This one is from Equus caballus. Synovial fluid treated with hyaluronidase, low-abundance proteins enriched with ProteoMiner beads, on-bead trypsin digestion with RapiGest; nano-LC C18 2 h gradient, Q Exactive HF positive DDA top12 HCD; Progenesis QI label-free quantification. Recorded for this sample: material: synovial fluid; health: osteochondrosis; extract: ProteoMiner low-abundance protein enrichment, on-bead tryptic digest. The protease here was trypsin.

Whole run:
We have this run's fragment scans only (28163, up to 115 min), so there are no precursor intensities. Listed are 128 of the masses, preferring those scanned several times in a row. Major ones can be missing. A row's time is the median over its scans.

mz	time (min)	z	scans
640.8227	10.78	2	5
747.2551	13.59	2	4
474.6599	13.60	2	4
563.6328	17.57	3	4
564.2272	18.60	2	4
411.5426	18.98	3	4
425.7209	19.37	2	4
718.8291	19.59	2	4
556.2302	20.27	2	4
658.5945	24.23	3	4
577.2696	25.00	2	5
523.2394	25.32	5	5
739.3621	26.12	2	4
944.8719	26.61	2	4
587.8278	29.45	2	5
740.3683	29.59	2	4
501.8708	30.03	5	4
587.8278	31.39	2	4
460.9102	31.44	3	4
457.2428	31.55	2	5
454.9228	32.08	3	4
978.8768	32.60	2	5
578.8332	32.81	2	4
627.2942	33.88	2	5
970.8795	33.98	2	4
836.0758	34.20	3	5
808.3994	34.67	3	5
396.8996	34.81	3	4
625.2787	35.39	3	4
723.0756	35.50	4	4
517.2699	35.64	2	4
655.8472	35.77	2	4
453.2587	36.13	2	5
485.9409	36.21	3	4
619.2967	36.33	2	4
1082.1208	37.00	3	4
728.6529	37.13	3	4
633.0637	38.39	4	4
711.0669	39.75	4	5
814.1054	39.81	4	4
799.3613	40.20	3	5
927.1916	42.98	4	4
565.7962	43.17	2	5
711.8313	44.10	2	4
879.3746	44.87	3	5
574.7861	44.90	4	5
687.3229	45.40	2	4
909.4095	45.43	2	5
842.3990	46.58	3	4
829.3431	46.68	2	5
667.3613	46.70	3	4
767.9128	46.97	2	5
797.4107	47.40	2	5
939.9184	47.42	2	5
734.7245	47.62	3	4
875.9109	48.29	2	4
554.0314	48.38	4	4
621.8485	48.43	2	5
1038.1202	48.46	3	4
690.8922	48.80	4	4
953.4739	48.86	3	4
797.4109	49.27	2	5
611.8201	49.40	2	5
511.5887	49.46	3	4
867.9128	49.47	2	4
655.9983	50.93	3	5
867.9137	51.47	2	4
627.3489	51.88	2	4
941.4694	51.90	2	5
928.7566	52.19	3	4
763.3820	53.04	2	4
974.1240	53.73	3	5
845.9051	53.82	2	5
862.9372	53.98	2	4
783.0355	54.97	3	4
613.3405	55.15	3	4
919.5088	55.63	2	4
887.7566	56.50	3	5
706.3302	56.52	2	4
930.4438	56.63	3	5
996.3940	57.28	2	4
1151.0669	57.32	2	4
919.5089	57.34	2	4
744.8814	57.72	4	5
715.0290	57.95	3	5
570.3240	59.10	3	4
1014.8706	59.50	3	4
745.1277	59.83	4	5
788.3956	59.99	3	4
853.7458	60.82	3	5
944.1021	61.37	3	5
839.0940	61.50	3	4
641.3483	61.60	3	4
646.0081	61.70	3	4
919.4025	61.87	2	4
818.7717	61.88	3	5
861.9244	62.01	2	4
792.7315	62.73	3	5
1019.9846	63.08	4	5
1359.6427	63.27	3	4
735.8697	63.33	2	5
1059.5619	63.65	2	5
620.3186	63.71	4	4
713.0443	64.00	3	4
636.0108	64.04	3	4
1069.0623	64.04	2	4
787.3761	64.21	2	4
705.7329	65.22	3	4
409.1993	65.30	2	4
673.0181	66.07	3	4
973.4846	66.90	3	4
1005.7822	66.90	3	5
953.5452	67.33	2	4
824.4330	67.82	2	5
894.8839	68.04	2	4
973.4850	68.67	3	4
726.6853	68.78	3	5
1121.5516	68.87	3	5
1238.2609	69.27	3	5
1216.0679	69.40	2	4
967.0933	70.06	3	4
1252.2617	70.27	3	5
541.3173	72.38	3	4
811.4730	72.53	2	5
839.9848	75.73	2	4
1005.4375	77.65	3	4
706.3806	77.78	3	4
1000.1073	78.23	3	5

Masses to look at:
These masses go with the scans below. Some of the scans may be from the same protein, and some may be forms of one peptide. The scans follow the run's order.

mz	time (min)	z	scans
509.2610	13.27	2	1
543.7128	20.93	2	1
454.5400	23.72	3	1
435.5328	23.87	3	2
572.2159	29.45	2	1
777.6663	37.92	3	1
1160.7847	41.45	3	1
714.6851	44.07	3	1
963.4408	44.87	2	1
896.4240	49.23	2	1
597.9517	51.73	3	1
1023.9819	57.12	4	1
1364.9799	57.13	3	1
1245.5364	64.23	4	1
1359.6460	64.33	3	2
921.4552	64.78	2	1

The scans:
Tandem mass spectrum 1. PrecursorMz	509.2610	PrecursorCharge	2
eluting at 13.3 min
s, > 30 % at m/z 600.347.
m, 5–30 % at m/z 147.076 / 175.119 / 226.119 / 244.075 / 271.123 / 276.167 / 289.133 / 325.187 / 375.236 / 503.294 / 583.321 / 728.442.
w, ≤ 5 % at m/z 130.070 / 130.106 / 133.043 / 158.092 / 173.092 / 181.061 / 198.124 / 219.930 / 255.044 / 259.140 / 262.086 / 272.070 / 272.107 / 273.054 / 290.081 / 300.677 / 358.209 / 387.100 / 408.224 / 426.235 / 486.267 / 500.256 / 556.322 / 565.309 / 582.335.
ID: EC[+57.0215]KPQVTR (prob. 0.99)
Source protein: Vitronectin (VTN, F6V881)
Assignments: 133.043 (immonium C(cam)) | 158.092 (y1-NH3) | 175.119 (y1) | 198.124 (int(PQ-CO)) | 226.119 (int(PQ)) | 259.140 (y2-NH3) | 262.086 (a2) | 272.070 (b2-H2O) | 276.167 (y2) | 289.133 (int(C[+57.0215]K)) | 290.081 (b2) | 300.677 (y5++) | 325.187 (int(PQV)) | 358.209 (y3-NH3) | 375.236 (y3) | 426.235 (int(PQVT)) | 486.267 (y4-NH3) | 500.256 (p-H2O++) | 503.294 (y4) | 582.335 (y5-H2O) | 583.321 (y5-NH3) | 600.347 (y5) | 728.442 (y6)

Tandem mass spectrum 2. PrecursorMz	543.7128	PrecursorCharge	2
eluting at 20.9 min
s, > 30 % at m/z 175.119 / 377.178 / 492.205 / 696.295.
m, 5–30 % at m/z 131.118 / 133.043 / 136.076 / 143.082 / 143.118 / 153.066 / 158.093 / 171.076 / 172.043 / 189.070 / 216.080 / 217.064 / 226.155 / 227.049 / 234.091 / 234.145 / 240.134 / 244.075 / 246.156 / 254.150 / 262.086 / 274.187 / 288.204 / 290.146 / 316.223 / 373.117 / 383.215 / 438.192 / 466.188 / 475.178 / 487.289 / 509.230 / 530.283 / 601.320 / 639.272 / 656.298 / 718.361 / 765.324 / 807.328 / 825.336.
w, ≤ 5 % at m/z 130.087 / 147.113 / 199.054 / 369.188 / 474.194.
ID: C[+57.0215]TEGFN[+0.9840]SDR (prob. 0.99)
Source protein: Vitronectin (VTN, F6V881)
Assignments: 133.043 (a1) | 158.093 (y1-NH3) | 175.119 (y1) | 234.091 (a2) | 244.075 (b2-H2O) | 262.086 (b2) | 290.146 (y2) | 373.117 (b3-H2O) | 377.178 (y3) | 474.194 (y4-H2O) | 475.178 (y4-NH3) | 492.205 (y4) | 639.272 (y5) | 696.295 (y6) | 807.328 (y7-H2O) | 825.336 (y7)

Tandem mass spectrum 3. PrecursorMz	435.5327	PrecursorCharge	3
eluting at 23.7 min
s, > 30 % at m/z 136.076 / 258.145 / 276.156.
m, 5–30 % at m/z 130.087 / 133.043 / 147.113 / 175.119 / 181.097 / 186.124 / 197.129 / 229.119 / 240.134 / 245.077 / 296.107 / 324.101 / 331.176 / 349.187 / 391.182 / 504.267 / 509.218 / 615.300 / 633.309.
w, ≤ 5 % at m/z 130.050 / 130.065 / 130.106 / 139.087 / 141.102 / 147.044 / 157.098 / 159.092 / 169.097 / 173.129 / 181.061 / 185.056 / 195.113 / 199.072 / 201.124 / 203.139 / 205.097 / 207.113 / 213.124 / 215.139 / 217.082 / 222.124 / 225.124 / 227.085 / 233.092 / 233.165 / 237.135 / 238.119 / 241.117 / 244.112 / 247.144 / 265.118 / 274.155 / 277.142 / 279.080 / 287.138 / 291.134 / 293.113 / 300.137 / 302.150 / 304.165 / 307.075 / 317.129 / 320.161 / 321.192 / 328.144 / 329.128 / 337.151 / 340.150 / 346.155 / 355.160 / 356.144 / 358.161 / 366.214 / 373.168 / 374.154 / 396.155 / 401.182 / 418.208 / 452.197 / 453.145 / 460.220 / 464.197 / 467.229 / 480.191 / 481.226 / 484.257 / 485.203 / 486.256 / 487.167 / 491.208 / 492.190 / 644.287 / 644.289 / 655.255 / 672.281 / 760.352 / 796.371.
ID: GKYC[+57.0215]YELDEK (prob. 0.99)
Source protein: Vitronectin (VTN, F6V881)
Assignments: 130.087 (y1-NH3) | 133.043 (immonium C(cam)) | 136.076 (immonium Y) | 147.113 (y1) | 169.097 (b2-NH3) | 186.124 (b2) | 201.124 (int(LD-CO)) | 217.082 (int(DE-CO)) | 229.119 (int(LD)) | 245.077 (int(DE)) | 258.145 (y2-H2O) | 265.118 (int(YE-CO)) | 276.156 (y2) | 293.113 (int(YE)) | 296.107 (int(YC[+57.0215]-CO)) | 321.192 (a3) | 324.101 (int(YC[+57.0215])) | 331.176 (b3-H2O) | 340.150 (int(ELD-H2O)) | 349.187 (b3) | 358.161 (int(ELD)) | 373.168 (y3-H2O) | 374.154 (y3-NH3) | 391.182 (y3) | 452.197 (int(KYC[+57.0215])) | 453.145 (int(C[+57.0215]YE)) | 481.226 (a4) | 486.256 (y4-H2O) | 487.167 (int(YC[+57.0215]Y)) | 491.208 (b4-H2O) | 492.190 (b4-NH3) | 504.267 (y4) | 509.218 (b4) | 615.300 (y5-H2O) | 633.309 (y5) | 644.287 (a5) | 655.255 (b5-NH3) | 672.281 (b5) | 796.371 (y6)

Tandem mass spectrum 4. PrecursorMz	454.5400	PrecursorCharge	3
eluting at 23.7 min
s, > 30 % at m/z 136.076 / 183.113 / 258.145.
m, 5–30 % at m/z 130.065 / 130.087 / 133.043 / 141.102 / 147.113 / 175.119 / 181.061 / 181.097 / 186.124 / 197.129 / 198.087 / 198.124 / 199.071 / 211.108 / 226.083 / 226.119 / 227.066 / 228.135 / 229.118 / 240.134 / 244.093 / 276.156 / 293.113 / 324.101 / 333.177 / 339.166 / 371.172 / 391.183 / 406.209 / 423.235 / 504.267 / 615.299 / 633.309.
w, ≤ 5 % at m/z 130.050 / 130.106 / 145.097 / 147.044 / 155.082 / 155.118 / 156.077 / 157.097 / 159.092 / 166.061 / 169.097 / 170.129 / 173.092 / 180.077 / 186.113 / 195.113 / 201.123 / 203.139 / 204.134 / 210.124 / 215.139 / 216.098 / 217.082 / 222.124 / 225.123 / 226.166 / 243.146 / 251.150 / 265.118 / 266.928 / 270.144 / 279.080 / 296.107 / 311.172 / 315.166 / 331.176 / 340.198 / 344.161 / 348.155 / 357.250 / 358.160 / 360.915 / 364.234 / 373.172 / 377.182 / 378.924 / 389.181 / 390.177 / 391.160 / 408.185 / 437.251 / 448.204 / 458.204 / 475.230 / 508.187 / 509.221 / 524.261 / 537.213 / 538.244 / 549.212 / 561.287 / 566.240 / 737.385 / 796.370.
Relative to scan 3, this peptide measures about 57.02 Da heavier. Shared peaks include scan 3's y1, y2, y3, y4, y5 and y6. Shifted by that mass: scan 3's b2 to 243.146, b3 to 406.209, b4 to 566.240.
ID: [+57.0215]-GKYC[+57.0215]YELDEK (prob. 0.65); or something unlisted (prob. 0.35)
Source protein: Vitronectin (VTN, F6V881), if the peptide is right
Assignments: 130.087 (y1-NH3) | 133.043 (immonium C(cam)) | 136.076 (immonium Y) | 147.113 (y1) | 226.119 (b2-NH3) | 243.146 (b2) | 258.145 (y2-H2O) | 276.156 (y2) | 358.160 (int(ELD)) | 373.172 (y3-H2O) | 389.181 (b3-NH3) | 390.177 (y6-NH3++) | 391.183 (y3) | 406.209 (b3) | 504.267 (y4) | 538.244 (a4) | 549.212 (b4-NH3) | 566.240 (b4) | 615.299 (y5-H2O) | 633.309 (y5) | 796.370 (y6)

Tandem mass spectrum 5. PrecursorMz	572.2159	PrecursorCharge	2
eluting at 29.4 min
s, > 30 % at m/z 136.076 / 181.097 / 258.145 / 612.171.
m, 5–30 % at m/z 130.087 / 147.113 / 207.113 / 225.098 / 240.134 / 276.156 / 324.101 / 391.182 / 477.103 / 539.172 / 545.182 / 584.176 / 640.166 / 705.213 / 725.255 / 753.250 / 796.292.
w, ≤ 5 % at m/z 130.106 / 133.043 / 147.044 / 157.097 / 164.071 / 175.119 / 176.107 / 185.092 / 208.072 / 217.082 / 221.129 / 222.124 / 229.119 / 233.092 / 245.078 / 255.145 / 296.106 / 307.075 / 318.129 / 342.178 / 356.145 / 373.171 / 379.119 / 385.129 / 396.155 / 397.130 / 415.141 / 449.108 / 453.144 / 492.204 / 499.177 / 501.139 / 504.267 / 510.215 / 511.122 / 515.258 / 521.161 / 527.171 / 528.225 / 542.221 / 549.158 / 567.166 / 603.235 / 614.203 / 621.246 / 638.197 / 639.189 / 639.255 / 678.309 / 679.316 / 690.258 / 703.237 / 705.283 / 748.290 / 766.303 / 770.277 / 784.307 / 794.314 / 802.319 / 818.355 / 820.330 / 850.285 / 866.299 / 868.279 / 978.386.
Compared with scan 3, this peptide measures about 161.16 Da lighter. Recurring here: scan 3's y1, y2, y3 and y4.
ID: YC[+57.0215]YELDEK + an aluminium ion in place of three protons (+23.958 Da) (site open) (prob. 0.90)
Source protein: Vitronectin (VTN, F6V881)
Assignments: 130.087 (y1-NH3) | 133.043 (immonium C(cam)) | 136.076 (immonium Y) | 147.113 (y1) | 217.082 (int(DE-CO)) | 229.119 (int(LD)) | 245.078 (int(DE)) | 258.145 (y2-H2O) | 276.156 (y2) | 296.106 (a2) | 324.101 (b2) | 373.171 (y3-H2O) | 391.182 (y3) | 477.103 (int(C[+57.0215]YE[+23.9581])) | 504.267 (y4) | 545.182 (int(YE[+23.9581]LD)) | 612.171 (a4) | 639.255 (y5-H2O) | 640.166 (b4) | 725.255 (a5) | 753.250 (b5) | 802.319 (y6-H2O) | 820.330 (y6) | 868.279 (b6)

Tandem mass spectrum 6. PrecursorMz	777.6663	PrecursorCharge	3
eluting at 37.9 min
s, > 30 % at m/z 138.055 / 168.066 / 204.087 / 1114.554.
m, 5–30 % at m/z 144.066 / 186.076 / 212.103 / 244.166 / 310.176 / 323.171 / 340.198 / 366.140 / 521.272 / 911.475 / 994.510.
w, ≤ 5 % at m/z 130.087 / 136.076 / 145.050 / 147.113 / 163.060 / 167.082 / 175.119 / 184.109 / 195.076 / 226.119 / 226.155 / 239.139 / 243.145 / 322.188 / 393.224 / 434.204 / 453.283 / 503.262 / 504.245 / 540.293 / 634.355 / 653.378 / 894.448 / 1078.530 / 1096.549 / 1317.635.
ID: N[+1419.5022]GSLFAFR (prob. 0.90)
Source protein: Vitronectin (VTN, F6V881)
Assignments: 138.055 (ox HexNAc fragment) | 144.066 (ox HexNAc fragment) | 168.066 (ox HexNAc-2H2O) | 175.119 (y1) | 186.076 (ox HexNAc-H2O) | 204.087 (ox HexNAc) | 322.188 (y2) | 366.140 (ox HexHexNAc) | 393.224 (y3) | 540.293 (y4) | 653.378 (y5) | 911.475 (Y0) | 1114.554 (Y1) | 1317.635 (Y2)

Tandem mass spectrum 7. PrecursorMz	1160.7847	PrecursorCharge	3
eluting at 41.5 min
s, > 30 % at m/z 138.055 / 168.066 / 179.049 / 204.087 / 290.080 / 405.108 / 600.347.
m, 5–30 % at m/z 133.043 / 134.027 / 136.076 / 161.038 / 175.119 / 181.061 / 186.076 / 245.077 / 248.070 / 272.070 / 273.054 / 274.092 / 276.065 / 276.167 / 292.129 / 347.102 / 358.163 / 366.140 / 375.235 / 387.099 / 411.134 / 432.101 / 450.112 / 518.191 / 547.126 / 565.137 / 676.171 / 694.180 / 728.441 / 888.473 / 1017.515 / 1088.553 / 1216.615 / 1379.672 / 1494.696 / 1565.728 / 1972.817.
Relative to scan 1, this peptide measures about 2462.82 Da heavier. The peaks in common include that scan's y1, y2, y3, y5 and y6.
ID: C[+57.0215]Q[+0.9840]C[+57.0215]DELC[+57.0215]SYYQSC[+57.0215]C[+57.0215]ADYQAEC[+57.0215]KPQVTR (prob. 0.99)
Source protein: Vitronectin (VTN, F6V881)
Assignments: 133.043 (a1) | 136.076 (immonium Y) | 175.119 (y1) | 245.077 (int(DE)) | 248.070 (int(C[+57.0215]S)) | 272.070 (b2-H2O) | 273.054 (b2-NH3) | 276.065 (int(C[+57.0215]D)) | 276.167 (y2) | 290.080 (b2) | 292.129 (int(YQ)) | 347.102 (int(C[+57.0215]AD)) | 358.163 (int(DEL)) | 375.235 (y3) | 405.108 (int(Q[+0.9840]C[+57.0215]D)) | 411.134 (int(C[+57.0215]SY)) | 432.101 (b3-H2O) | 450.112 (b3) | 518.191 (int(C[+57.0215]DEL)) | 547.126 (b4-H2O) | 565.137 (b4) | 600.347 (y5) | 676.171 (b5-H2O) | 694.180 (b5) | 728.441 (y6) | 888.473 (y7) | 1017.515 (y8) | 1088.553 (y9) | 1216.615 (y10) | 1379.672 (y11) | 1494.696 (y12) | 1565.728 (y13) | 1972.817 (y16)

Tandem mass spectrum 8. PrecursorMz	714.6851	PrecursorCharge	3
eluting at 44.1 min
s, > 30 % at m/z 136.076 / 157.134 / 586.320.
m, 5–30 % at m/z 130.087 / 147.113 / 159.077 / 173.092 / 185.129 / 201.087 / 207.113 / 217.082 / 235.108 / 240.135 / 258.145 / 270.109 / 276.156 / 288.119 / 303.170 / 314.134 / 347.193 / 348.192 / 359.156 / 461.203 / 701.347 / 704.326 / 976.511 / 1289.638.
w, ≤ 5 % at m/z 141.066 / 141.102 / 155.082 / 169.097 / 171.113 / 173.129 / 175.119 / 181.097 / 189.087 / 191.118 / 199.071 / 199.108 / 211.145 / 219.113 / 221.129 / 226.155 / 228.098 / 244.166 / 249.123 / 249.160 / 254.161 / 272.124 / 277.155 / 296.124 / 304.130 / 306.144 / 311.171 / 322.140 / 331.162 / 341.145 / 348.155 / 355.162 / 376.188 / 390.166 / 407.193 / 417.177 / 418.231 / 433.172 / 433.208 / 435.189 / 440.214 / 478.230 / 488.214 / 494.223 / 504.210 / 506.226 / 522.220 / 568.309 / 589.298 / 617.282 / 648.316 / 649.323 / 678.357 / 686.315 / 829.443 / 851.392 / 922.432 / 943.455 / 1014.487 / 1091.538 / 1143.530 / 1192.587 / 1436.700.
ID: ALYASEAFPTDFKDPAAAEK (prob. 0.99)
Source protein: Serpin family A member 3 (SERPINA3, F6ZLR1)
Assignments: 130.087 (y1-NH3) | 136.076 (immonium Y) | 141.066 (int(AS-H2O)) | 141.102 (int(PA-CO)) | 147.113 (y1) | 157.134 (a2) | 159.077 (int(AS)) | 169.097 (int(PA)) | 171.113 (int(PT-CO)) | 173.092 (int(EA-CO)) | 181.097 (int(PT-H2O)) | 185.129 (b2) | 189.087 (int(SE-CO)) | 191.118 (int(AF-CO)) | 199.071 (int(SE-H2O)) | 199.108 (int(PT)) | 201.087 (int(EA)) | 207.113 (int(YA-CO)) | 217.082 (int(SE)) | 219.113 (int(AF)) | 235.108 (int(YA)) | 240.135 (int(PAA)) | 249.160 (int(LY-CO)) | 258.145 (y2-H2O) | 270.109 (int(ASE-H2O)) | 272.124 (int(AAE)) | 276.156 (y2) | 277.155 (int(LY)) | 288.119 (int(ASE)) | 296.124 (int(PTD-H2O)) | 304.130 (int(YAS-H2O)) | 311.171 (int(PAAA)) | 314.134 (int(PTD)) | 322.140 (int(YAS)) | 347.193 (y3) | 348.155 (int(EAF)) | 348.192 (b3) | 355.162 (int(DPAA)) | 359.156 (int(ASEA)) | 418.231 (y4) | 435.189 (int(SEAF)) | 440.214 (int(PAAAE)) | 461.203 (int(FPTD)) | 506.226 (int(DFKD)) | 568.309 (y6-H2O) | 586.320 (y6) | 589.298 (int(PTDFK)) | 701.347 (y7) | 704.326 (int(PTDFKD)) | 829.443 (y8) | 976.511 (y9) | 1091.538 (y10) | 1192.587 (y11) | 1289.638 (y12) | 1436.700 (y13)

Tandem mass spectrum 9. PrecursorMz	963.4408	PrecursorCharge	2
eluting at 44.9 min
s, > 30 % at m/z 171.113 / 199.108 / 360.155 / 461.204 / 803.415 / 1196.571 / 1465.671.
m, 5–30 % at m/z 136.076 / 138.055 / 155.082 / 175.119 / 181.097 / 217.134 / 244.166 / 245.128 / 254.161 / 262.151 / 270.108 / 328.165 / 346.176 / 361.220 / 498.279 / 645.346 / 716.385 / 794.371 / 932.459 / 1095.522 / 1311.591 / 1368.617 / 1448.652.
ID: TPFDPGDTYESAFHVSR (prob. 0.99)
Source protein: Serpin family A member 3 (SERPINA3, F6ZLR1)
Assignments: 136.076 (immonium Y) | 155.082 (int(PG)) | 171.113 (a2) | 175.119 (y1) | 181.097 (b2-H2O) | 199.108 (b2) | 217.134 (int(PF-CO)) | 245.128 (int(PF)) | 262.151 (y2) | 270.108 (int(DPG)) | 328.165 (b3-H2O) | 346.176 (b3) | 360.155 (int(PFD)) | 361.220 (y3) | 461.204 (b4) | 498.279 (y4) | 645.346 (y5) | 716.385 (y6) | 803.415 (y7) | 932.459 (y8) | 1095.522 (y9) | 1196.571 (y10) | 1311.591 (y11) | 1368.617 (y12) | 1448.652 (y13-NH3) | 1465.671 (y13)

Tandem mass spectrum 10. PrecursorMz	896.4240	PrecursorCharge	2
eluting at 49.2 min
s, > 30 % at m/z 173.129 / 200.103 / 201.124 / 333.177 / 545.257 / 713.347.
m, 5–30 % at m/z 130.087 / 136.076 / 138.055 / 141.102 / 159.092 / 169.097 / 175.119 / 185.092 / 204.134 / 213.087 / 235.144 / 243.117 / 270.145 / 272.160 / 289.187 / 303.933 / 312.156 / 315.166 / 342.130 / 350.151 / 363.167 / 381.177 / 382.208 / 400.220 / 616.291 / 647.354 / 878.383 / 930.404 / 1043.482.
ID: SIAQYWLGC[+57.0215]PAPDEK[+57.0215] (prob. 0.40); or SIAQYWLGC[+57.0215]PAPDE[+57.0215]K (prob. 0.30); or something unlisted (prob. 0.30)
Source protein: Vitronectin (VTN, F6V881), if the peptide is right
Assignments (top candidate): 136.076 (immonium Y) | 141.102 (int(PA-CO)) | 159.092 (immonium W) | 169.097 (int(PA)) | 173.129 (a2) | 185.092 (int(PD-CO)) | 200.103 (int(AQ)) | 201.124 (b2) | 204.134 (y1) | 213.087 (int(PD)) | 272.160 (b3) | 315.166 (y2-H2O) | 333.177 (y2) | 342.130 (int(PDE)) | 350.151 (int(YW)) | 363.167 (int(AQY)) | 381.177 (int(PAPD)) | 382.208 (b4-H2O) | 400.220 (b4) | 545.257 (y4) | 616.291 (y5) | 713.347 (y6) | 930.404 (y8) | 1043.482 (y9)

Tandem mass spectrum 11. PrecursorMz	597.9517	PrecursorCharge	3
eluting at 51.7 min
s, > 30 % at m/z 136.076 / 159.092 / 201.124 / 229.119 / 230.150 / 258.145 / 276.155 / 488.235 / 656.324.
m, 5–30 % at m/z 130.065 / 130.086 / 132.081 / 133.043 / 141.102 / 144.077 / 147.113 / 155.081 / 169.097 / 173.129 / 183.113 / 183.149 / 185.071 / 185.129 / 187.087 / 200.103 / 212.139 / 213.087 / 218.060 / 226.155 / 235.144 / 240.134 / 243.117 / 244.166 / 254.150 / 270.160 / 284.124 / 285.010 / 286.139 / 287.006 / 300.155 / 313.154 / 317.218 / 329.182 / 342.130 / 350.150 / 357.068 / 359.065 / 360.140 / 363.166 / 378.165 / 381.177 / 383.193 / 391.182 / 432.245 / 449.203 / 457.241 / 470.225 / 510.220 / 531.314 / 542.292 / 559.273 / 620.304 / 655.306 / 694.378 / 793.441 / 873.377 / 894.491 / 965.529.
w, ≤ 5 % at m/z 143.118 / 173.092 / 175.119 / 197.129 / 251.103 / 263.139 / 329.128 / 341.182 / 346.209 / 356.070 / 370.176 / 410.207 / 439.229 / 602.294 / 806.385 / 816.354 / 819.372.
ID: [+57.0215]-SIAQYWLGC[+57.0215]PAPDEK (prob. 0.70); or something unlisted (prob. 0.30)
Source protein: Vitronectin (VTN, F6V881), if the peptide is right
Assignments: 130.086 (y1-NH3) | 133.043 (immonium C(cam)) | 136.076 (immonium Y) | 141.102 (int(PA-CO)) | 147.113 (y1) | 159.092 (immonium W) | 169.097 (int(PA)) | 185.129 (int(IA)) | 187.087 (y3-H2O++) | 200.103 (int(AQ)) | 213.087 (int(PD)) | 218.060 (int(GC[+57.0215])) | 230.150 (a2) | 240.134 (b2-H2O) | 258.145 (b2) | 276.155 (y2) | 284.124 (int(APD)) | 329.128 (int(C[+57.0215]PA)) | 329.182 (b3) | 342.130 (int(PDE)) | 350.150 (int(YW)) | 363.166 (int(AQY)) | 381.177 (int(PAPD)) | 391.182 (y3) | 439.229 (b4-H2O) | 457.241 (b4) | 470.225 (y4-H2O) | 488.235 (y4) | 510.220 (int(PAPDE)) | 559.273 (y5) | 602.294 (b5-H2O) | 620.304 (b5) | 656.324 (y6) | 806.385 (b6) | 816.354 (y7) | 873.377 (y8)

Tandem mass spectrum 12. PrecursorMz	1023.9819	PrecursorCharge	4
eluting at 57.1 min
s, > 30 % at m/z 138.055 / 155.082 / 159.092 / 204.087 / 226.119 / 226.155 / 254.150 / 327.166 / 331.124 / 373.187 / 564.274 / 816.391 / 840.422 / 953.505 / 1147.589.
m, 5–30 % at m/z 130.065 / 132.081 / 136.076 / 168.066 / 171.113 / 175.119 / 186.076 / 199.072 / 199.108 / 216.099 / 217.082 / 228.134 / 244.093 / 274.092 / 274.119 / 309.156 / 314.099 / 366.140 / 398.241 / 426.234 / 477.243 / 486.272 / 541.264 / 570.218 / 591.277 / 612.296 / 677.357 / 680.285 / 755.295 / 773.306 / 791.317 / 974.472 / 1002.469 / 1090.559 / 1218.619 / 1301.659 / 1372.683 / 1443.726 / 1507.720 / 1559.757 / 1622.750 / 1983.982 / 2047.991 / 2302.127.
ID: DTSSGGTGQPQFISQDWPGVPTQVDAAM[+15.9949]AGHIYISGSASR (prob. 0.90)
Source protein: Vitronectin (VTN, F6V881)
Assignments: 136.076 (immonium Y) | 159.092 (immonium W) | 175.119 (y1) | 199.072 (b2-H2O) | 216.099 (int(GGT)) | 217.082 (b2) | 254.150 (int(PGV)) | 309.156 (int(PTQ-H2O)) | 327.166 (int(PTQ)) | 331.124 (int(SQD)) | 373.187 (int(PQF)) | 426.234 (int(VPTQ)) | 477.243 (y5) | 486.272 (int(PQFI)) | 541.264 (int(PTQVD)) | 564.274 (y6) | 612.296 (int(PTQVDA)) | 677.357 (y7) | 773.306 (b9-H2O) | 791.317 (b9) | 840.422 (y8) | 953.505 (y9) | 1090.559 (y10) | 1147.589 (y11) | 1218.619 (y12) | 1301.659 (y13-CH4SO) | 1443.726 (y15-CH4SO) | 1507.720 (y15) | 1622.750 (y16) | 1983.982 (y20-CH4SO) | 2047.991 (y20)

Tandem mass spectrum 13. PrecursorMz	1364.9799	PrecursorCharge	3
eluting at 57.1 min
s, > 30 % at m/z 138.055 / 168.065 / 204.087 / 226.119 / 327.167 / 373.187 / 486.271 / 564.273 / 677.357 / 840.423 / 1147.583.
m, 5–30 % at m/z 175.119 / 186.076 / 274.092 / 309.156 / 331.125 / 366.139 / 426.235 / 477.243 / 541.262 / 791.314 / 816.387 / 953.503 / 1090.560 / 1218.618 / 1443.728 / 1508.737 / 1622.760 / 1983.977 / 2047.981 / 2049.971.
The same neutral mass as scan 12, at another charge and at about the same time. Recurring here: that scan's y7, y8, y9, y10, y11, y12, y16 and y20.
ID: DTSSGGTGQPQFISQDWPGVPTQVDAAM[+15.9949]AGHIYISGSASR (prob. 0.90)
Source protein: Vitronectin (VTN, F6V881)
Assignments: 175.119 (y1) | 309.156 (int(PTQ-H2O)) | 327.167 (int(PTQ)) | 331.125 (int(SQD)) | 373.187 (int(PQF)) | 426.235 (int(VPTQ)) | 477.243 (y5) | 486.271 (int(PQFI)) | 541.262 (int(PTQVD)) | 564.273 (y6) | 677.357 (y7) | 791.314 (b9) | 840.423 (y8) | 953.503 (y9) | 1090.560 (y10) | 1147.583 (y11) | 1218.618 (y12) | 1443.728 (y15-CH4SO) | 1622.760 (y16) | 1983.977 (y20-CH4SO) | 2047.981 (y20)

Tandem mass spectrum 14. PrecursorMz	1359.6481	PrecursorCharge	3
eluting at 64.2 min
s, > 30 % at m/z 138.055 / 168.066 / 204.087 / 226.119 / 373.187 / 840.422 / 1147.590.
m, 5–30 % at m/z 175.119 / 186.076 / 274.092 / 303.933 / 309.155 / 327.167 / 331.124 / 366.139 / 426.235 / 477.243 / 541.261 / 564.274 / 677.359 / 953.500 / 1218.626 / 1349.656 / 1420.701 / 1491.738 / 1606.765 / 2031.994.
Relative to scan 12, this peptide measures about 15.98 Da lighter. Recurring here: that scan's y1, y5, y6, y7, y8, y9, y11 and y12. Shifted by that mass: that scan's y15 to 1491.738, y16 to 1606.765, y20 to 2031.994.
ID: DTSSGGTGQPQFISQDWPGVPTQVDAAMAGHIYISGSASR (prob. 0.90)
Source protein: Vitronectin (VTN, F6V881)
Assignments: 175.119 (y1) | 226.119 (int(QP)) | 309.155 (int(PTQ-H2O)) | 327.167 (int(PTQ)) | 331.124 (int(SQD)) | 373.187 (int(PQF)) | 426.235 (int(VPTQ)) | 477.243 (y5) | 541.261 (int(PTQVD)) | 564.274 (y6) | 677.359 (y7) | 840.422 (y8) | 953.500 (y9) | 1147.590 (y11) | 1218.626 (y12) | 1349.656 (y13) | 1420.701 (y14) | 1491.738 (y15) | 1606.765 (y16) | 2031.994 (y20)

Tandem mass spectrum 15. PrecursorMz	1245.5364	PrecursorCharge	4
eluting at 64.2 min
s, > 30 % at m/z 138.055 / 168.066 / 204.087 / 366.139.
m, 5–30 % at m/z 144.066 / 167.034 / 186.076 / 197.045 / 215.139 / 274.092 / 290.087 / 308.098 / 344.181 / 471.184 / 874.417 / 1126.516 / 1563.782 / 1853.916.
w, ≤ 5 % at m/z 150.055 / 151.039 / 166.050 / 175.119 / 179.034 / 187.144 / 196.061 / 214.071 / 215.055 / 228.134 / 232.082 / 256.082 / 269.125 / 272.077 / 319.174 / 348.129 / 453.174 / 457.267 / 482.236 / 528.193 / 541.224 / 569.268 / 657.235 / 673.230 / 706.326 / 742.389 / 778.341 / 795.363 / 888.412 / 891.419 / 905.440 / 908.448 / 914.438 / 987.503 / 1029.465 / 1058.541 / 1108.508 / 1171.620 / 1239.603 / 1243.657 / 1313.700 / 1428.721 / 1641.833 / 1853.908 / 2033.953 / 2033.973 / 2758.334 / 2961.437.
ID: NISEGFSGIPDNVDAALALPAHSYSGR with an N-glycan of about 2221 Da, composition not settled (prob. 0.90)
Source protein: Vitronectin (VTN, F6V881)
Assignments: 138.055 (ox HexNAc fragment) | 144.066 (ox HexNAc fragment) | 168.066 (ox HexNAc-2H2O) | 175.119 (y1) | 186.076 (ox HexNAc-H2O) | 204.087 (ox HexNAc) | 228.134 (b2) | 290.087 (ox NeuGc-H2O) | 308.098 (ox NeuGc) | 319.174 (y3) | 366.139 (ox HexHexNAc) | 482.236 (y4) | 528.193 (ox Hex2HexNAc) | 541.224 (int(PDNVD)) | 569.268 (y5) | 706.326 (y6) | 874.417 (y8) | 888.412 (b9-NH3) | 905.440 (b9) | 987.503 (y9) | 1058.541 (y10) | 1171.620 (y11) | 1313.700 (y13) | 1428.721 (y14) | 1641.833 (y16) | 1853.916 (y18) | 2758.334 (Y0) | 2961.437 (Y1)

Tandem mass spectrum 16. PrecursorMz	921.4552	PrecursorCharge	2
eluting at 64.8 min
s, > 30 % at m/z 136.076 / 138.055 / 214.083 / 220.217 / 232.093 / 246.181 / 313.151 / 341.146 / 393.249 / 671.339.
ID: SGSVANNWIEIYDFVK (prob. 0.90)
Source protein: Anthrax toxin receptor (ANTXR2, A0A3Q2KJU5)
Assignments: 136.076 (immonium Y) | 214.083 (b3-H2O) | 232.093 (b3) | 246.181 (y2) | 313.151 (b4-H2O) | 393.249 (y3) | 671.339 (y5)

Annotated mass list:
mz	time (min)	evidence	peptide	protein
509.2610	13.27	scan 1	EC[+57.0215]KPQVTR	VTN
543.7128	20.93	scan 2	C[+57.0215]TEGFN[+0.9840]SDR	VTN
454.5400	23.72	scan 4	[+57.0215]-GKYC[+57.0215]YELDEK (uncertain)	VTN, if the peptide is right
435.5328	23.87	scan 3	GKYC[+57.0215]YELDEK	VTN
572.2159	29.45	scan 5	YC[+57.0215]YELDEK, carrying an aluminium ion in place of three protons (+23.958 Da) at an undetermined site	VTN
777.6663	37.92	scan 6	N[+1419.5022]GSLFAFR	VTN
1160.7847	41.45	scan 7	C[+57.0215]Q[+0.9840]C[+57.0215]DELC[+57.0215]SYYQSC[+57.0215]C[+57.0215]ADYQAEC[+57.0215]KPQVTR	VTN
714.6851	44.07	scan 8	ALYASEAFPTDFKDPAAAEK	SERPINA3
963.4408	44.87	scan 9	TPFDPGDTYESAFHVSR	SERPINA3
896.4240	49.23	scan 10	SIAQYWLGC[+57.0215]PAPDEK[+57.0215] (only a guess)	VTN, if the peptide is right
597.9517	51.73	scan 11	[+57.0215]-SIAQYWLGC[+57.0215]PAPDEK (uncertain)	VTN, if the peptide is right
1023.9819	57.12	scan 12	DTSSGGTGQPQFISQDWPGVPTQVDAAM[+15.9949]AGHIYISGSASR	VTN
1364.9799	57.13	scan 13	DTSSGGTGQPQFISQDWPGVPTQVDAAM[+15.9949]AGHIYISGSASR	VTN
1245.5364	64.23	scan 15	NISEGFSGIPDNVDAALALPAHSYSGR with an N-glycan of about 2221 Da, composition not settled	VTN
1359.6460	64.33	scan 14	DTSSGGTGQPQFISQDWPGVPTQVDAAMAGHIYISGSASR	VTN
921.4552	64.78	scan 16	SGSVANNWIEIYDFVK	ANTXR2

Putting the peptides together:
- Scans 1, 2, 3, 5, 6, 7, 12, 13, 14 and 15: 8 peptides of Vitronectin (VTN, F6V881). These scans cover residues 28-36, 38-64, 173-190, 246-272 and 327-366 of its 485 residues. Scans 4, 10 and 11 may belong here too.
- Scans 8 and 9: 2 peptides of Serpin family A member 3 (SERPINA3, F6ZLR1). These scans cover residues 209-228 and 269-285 of its 474 residues.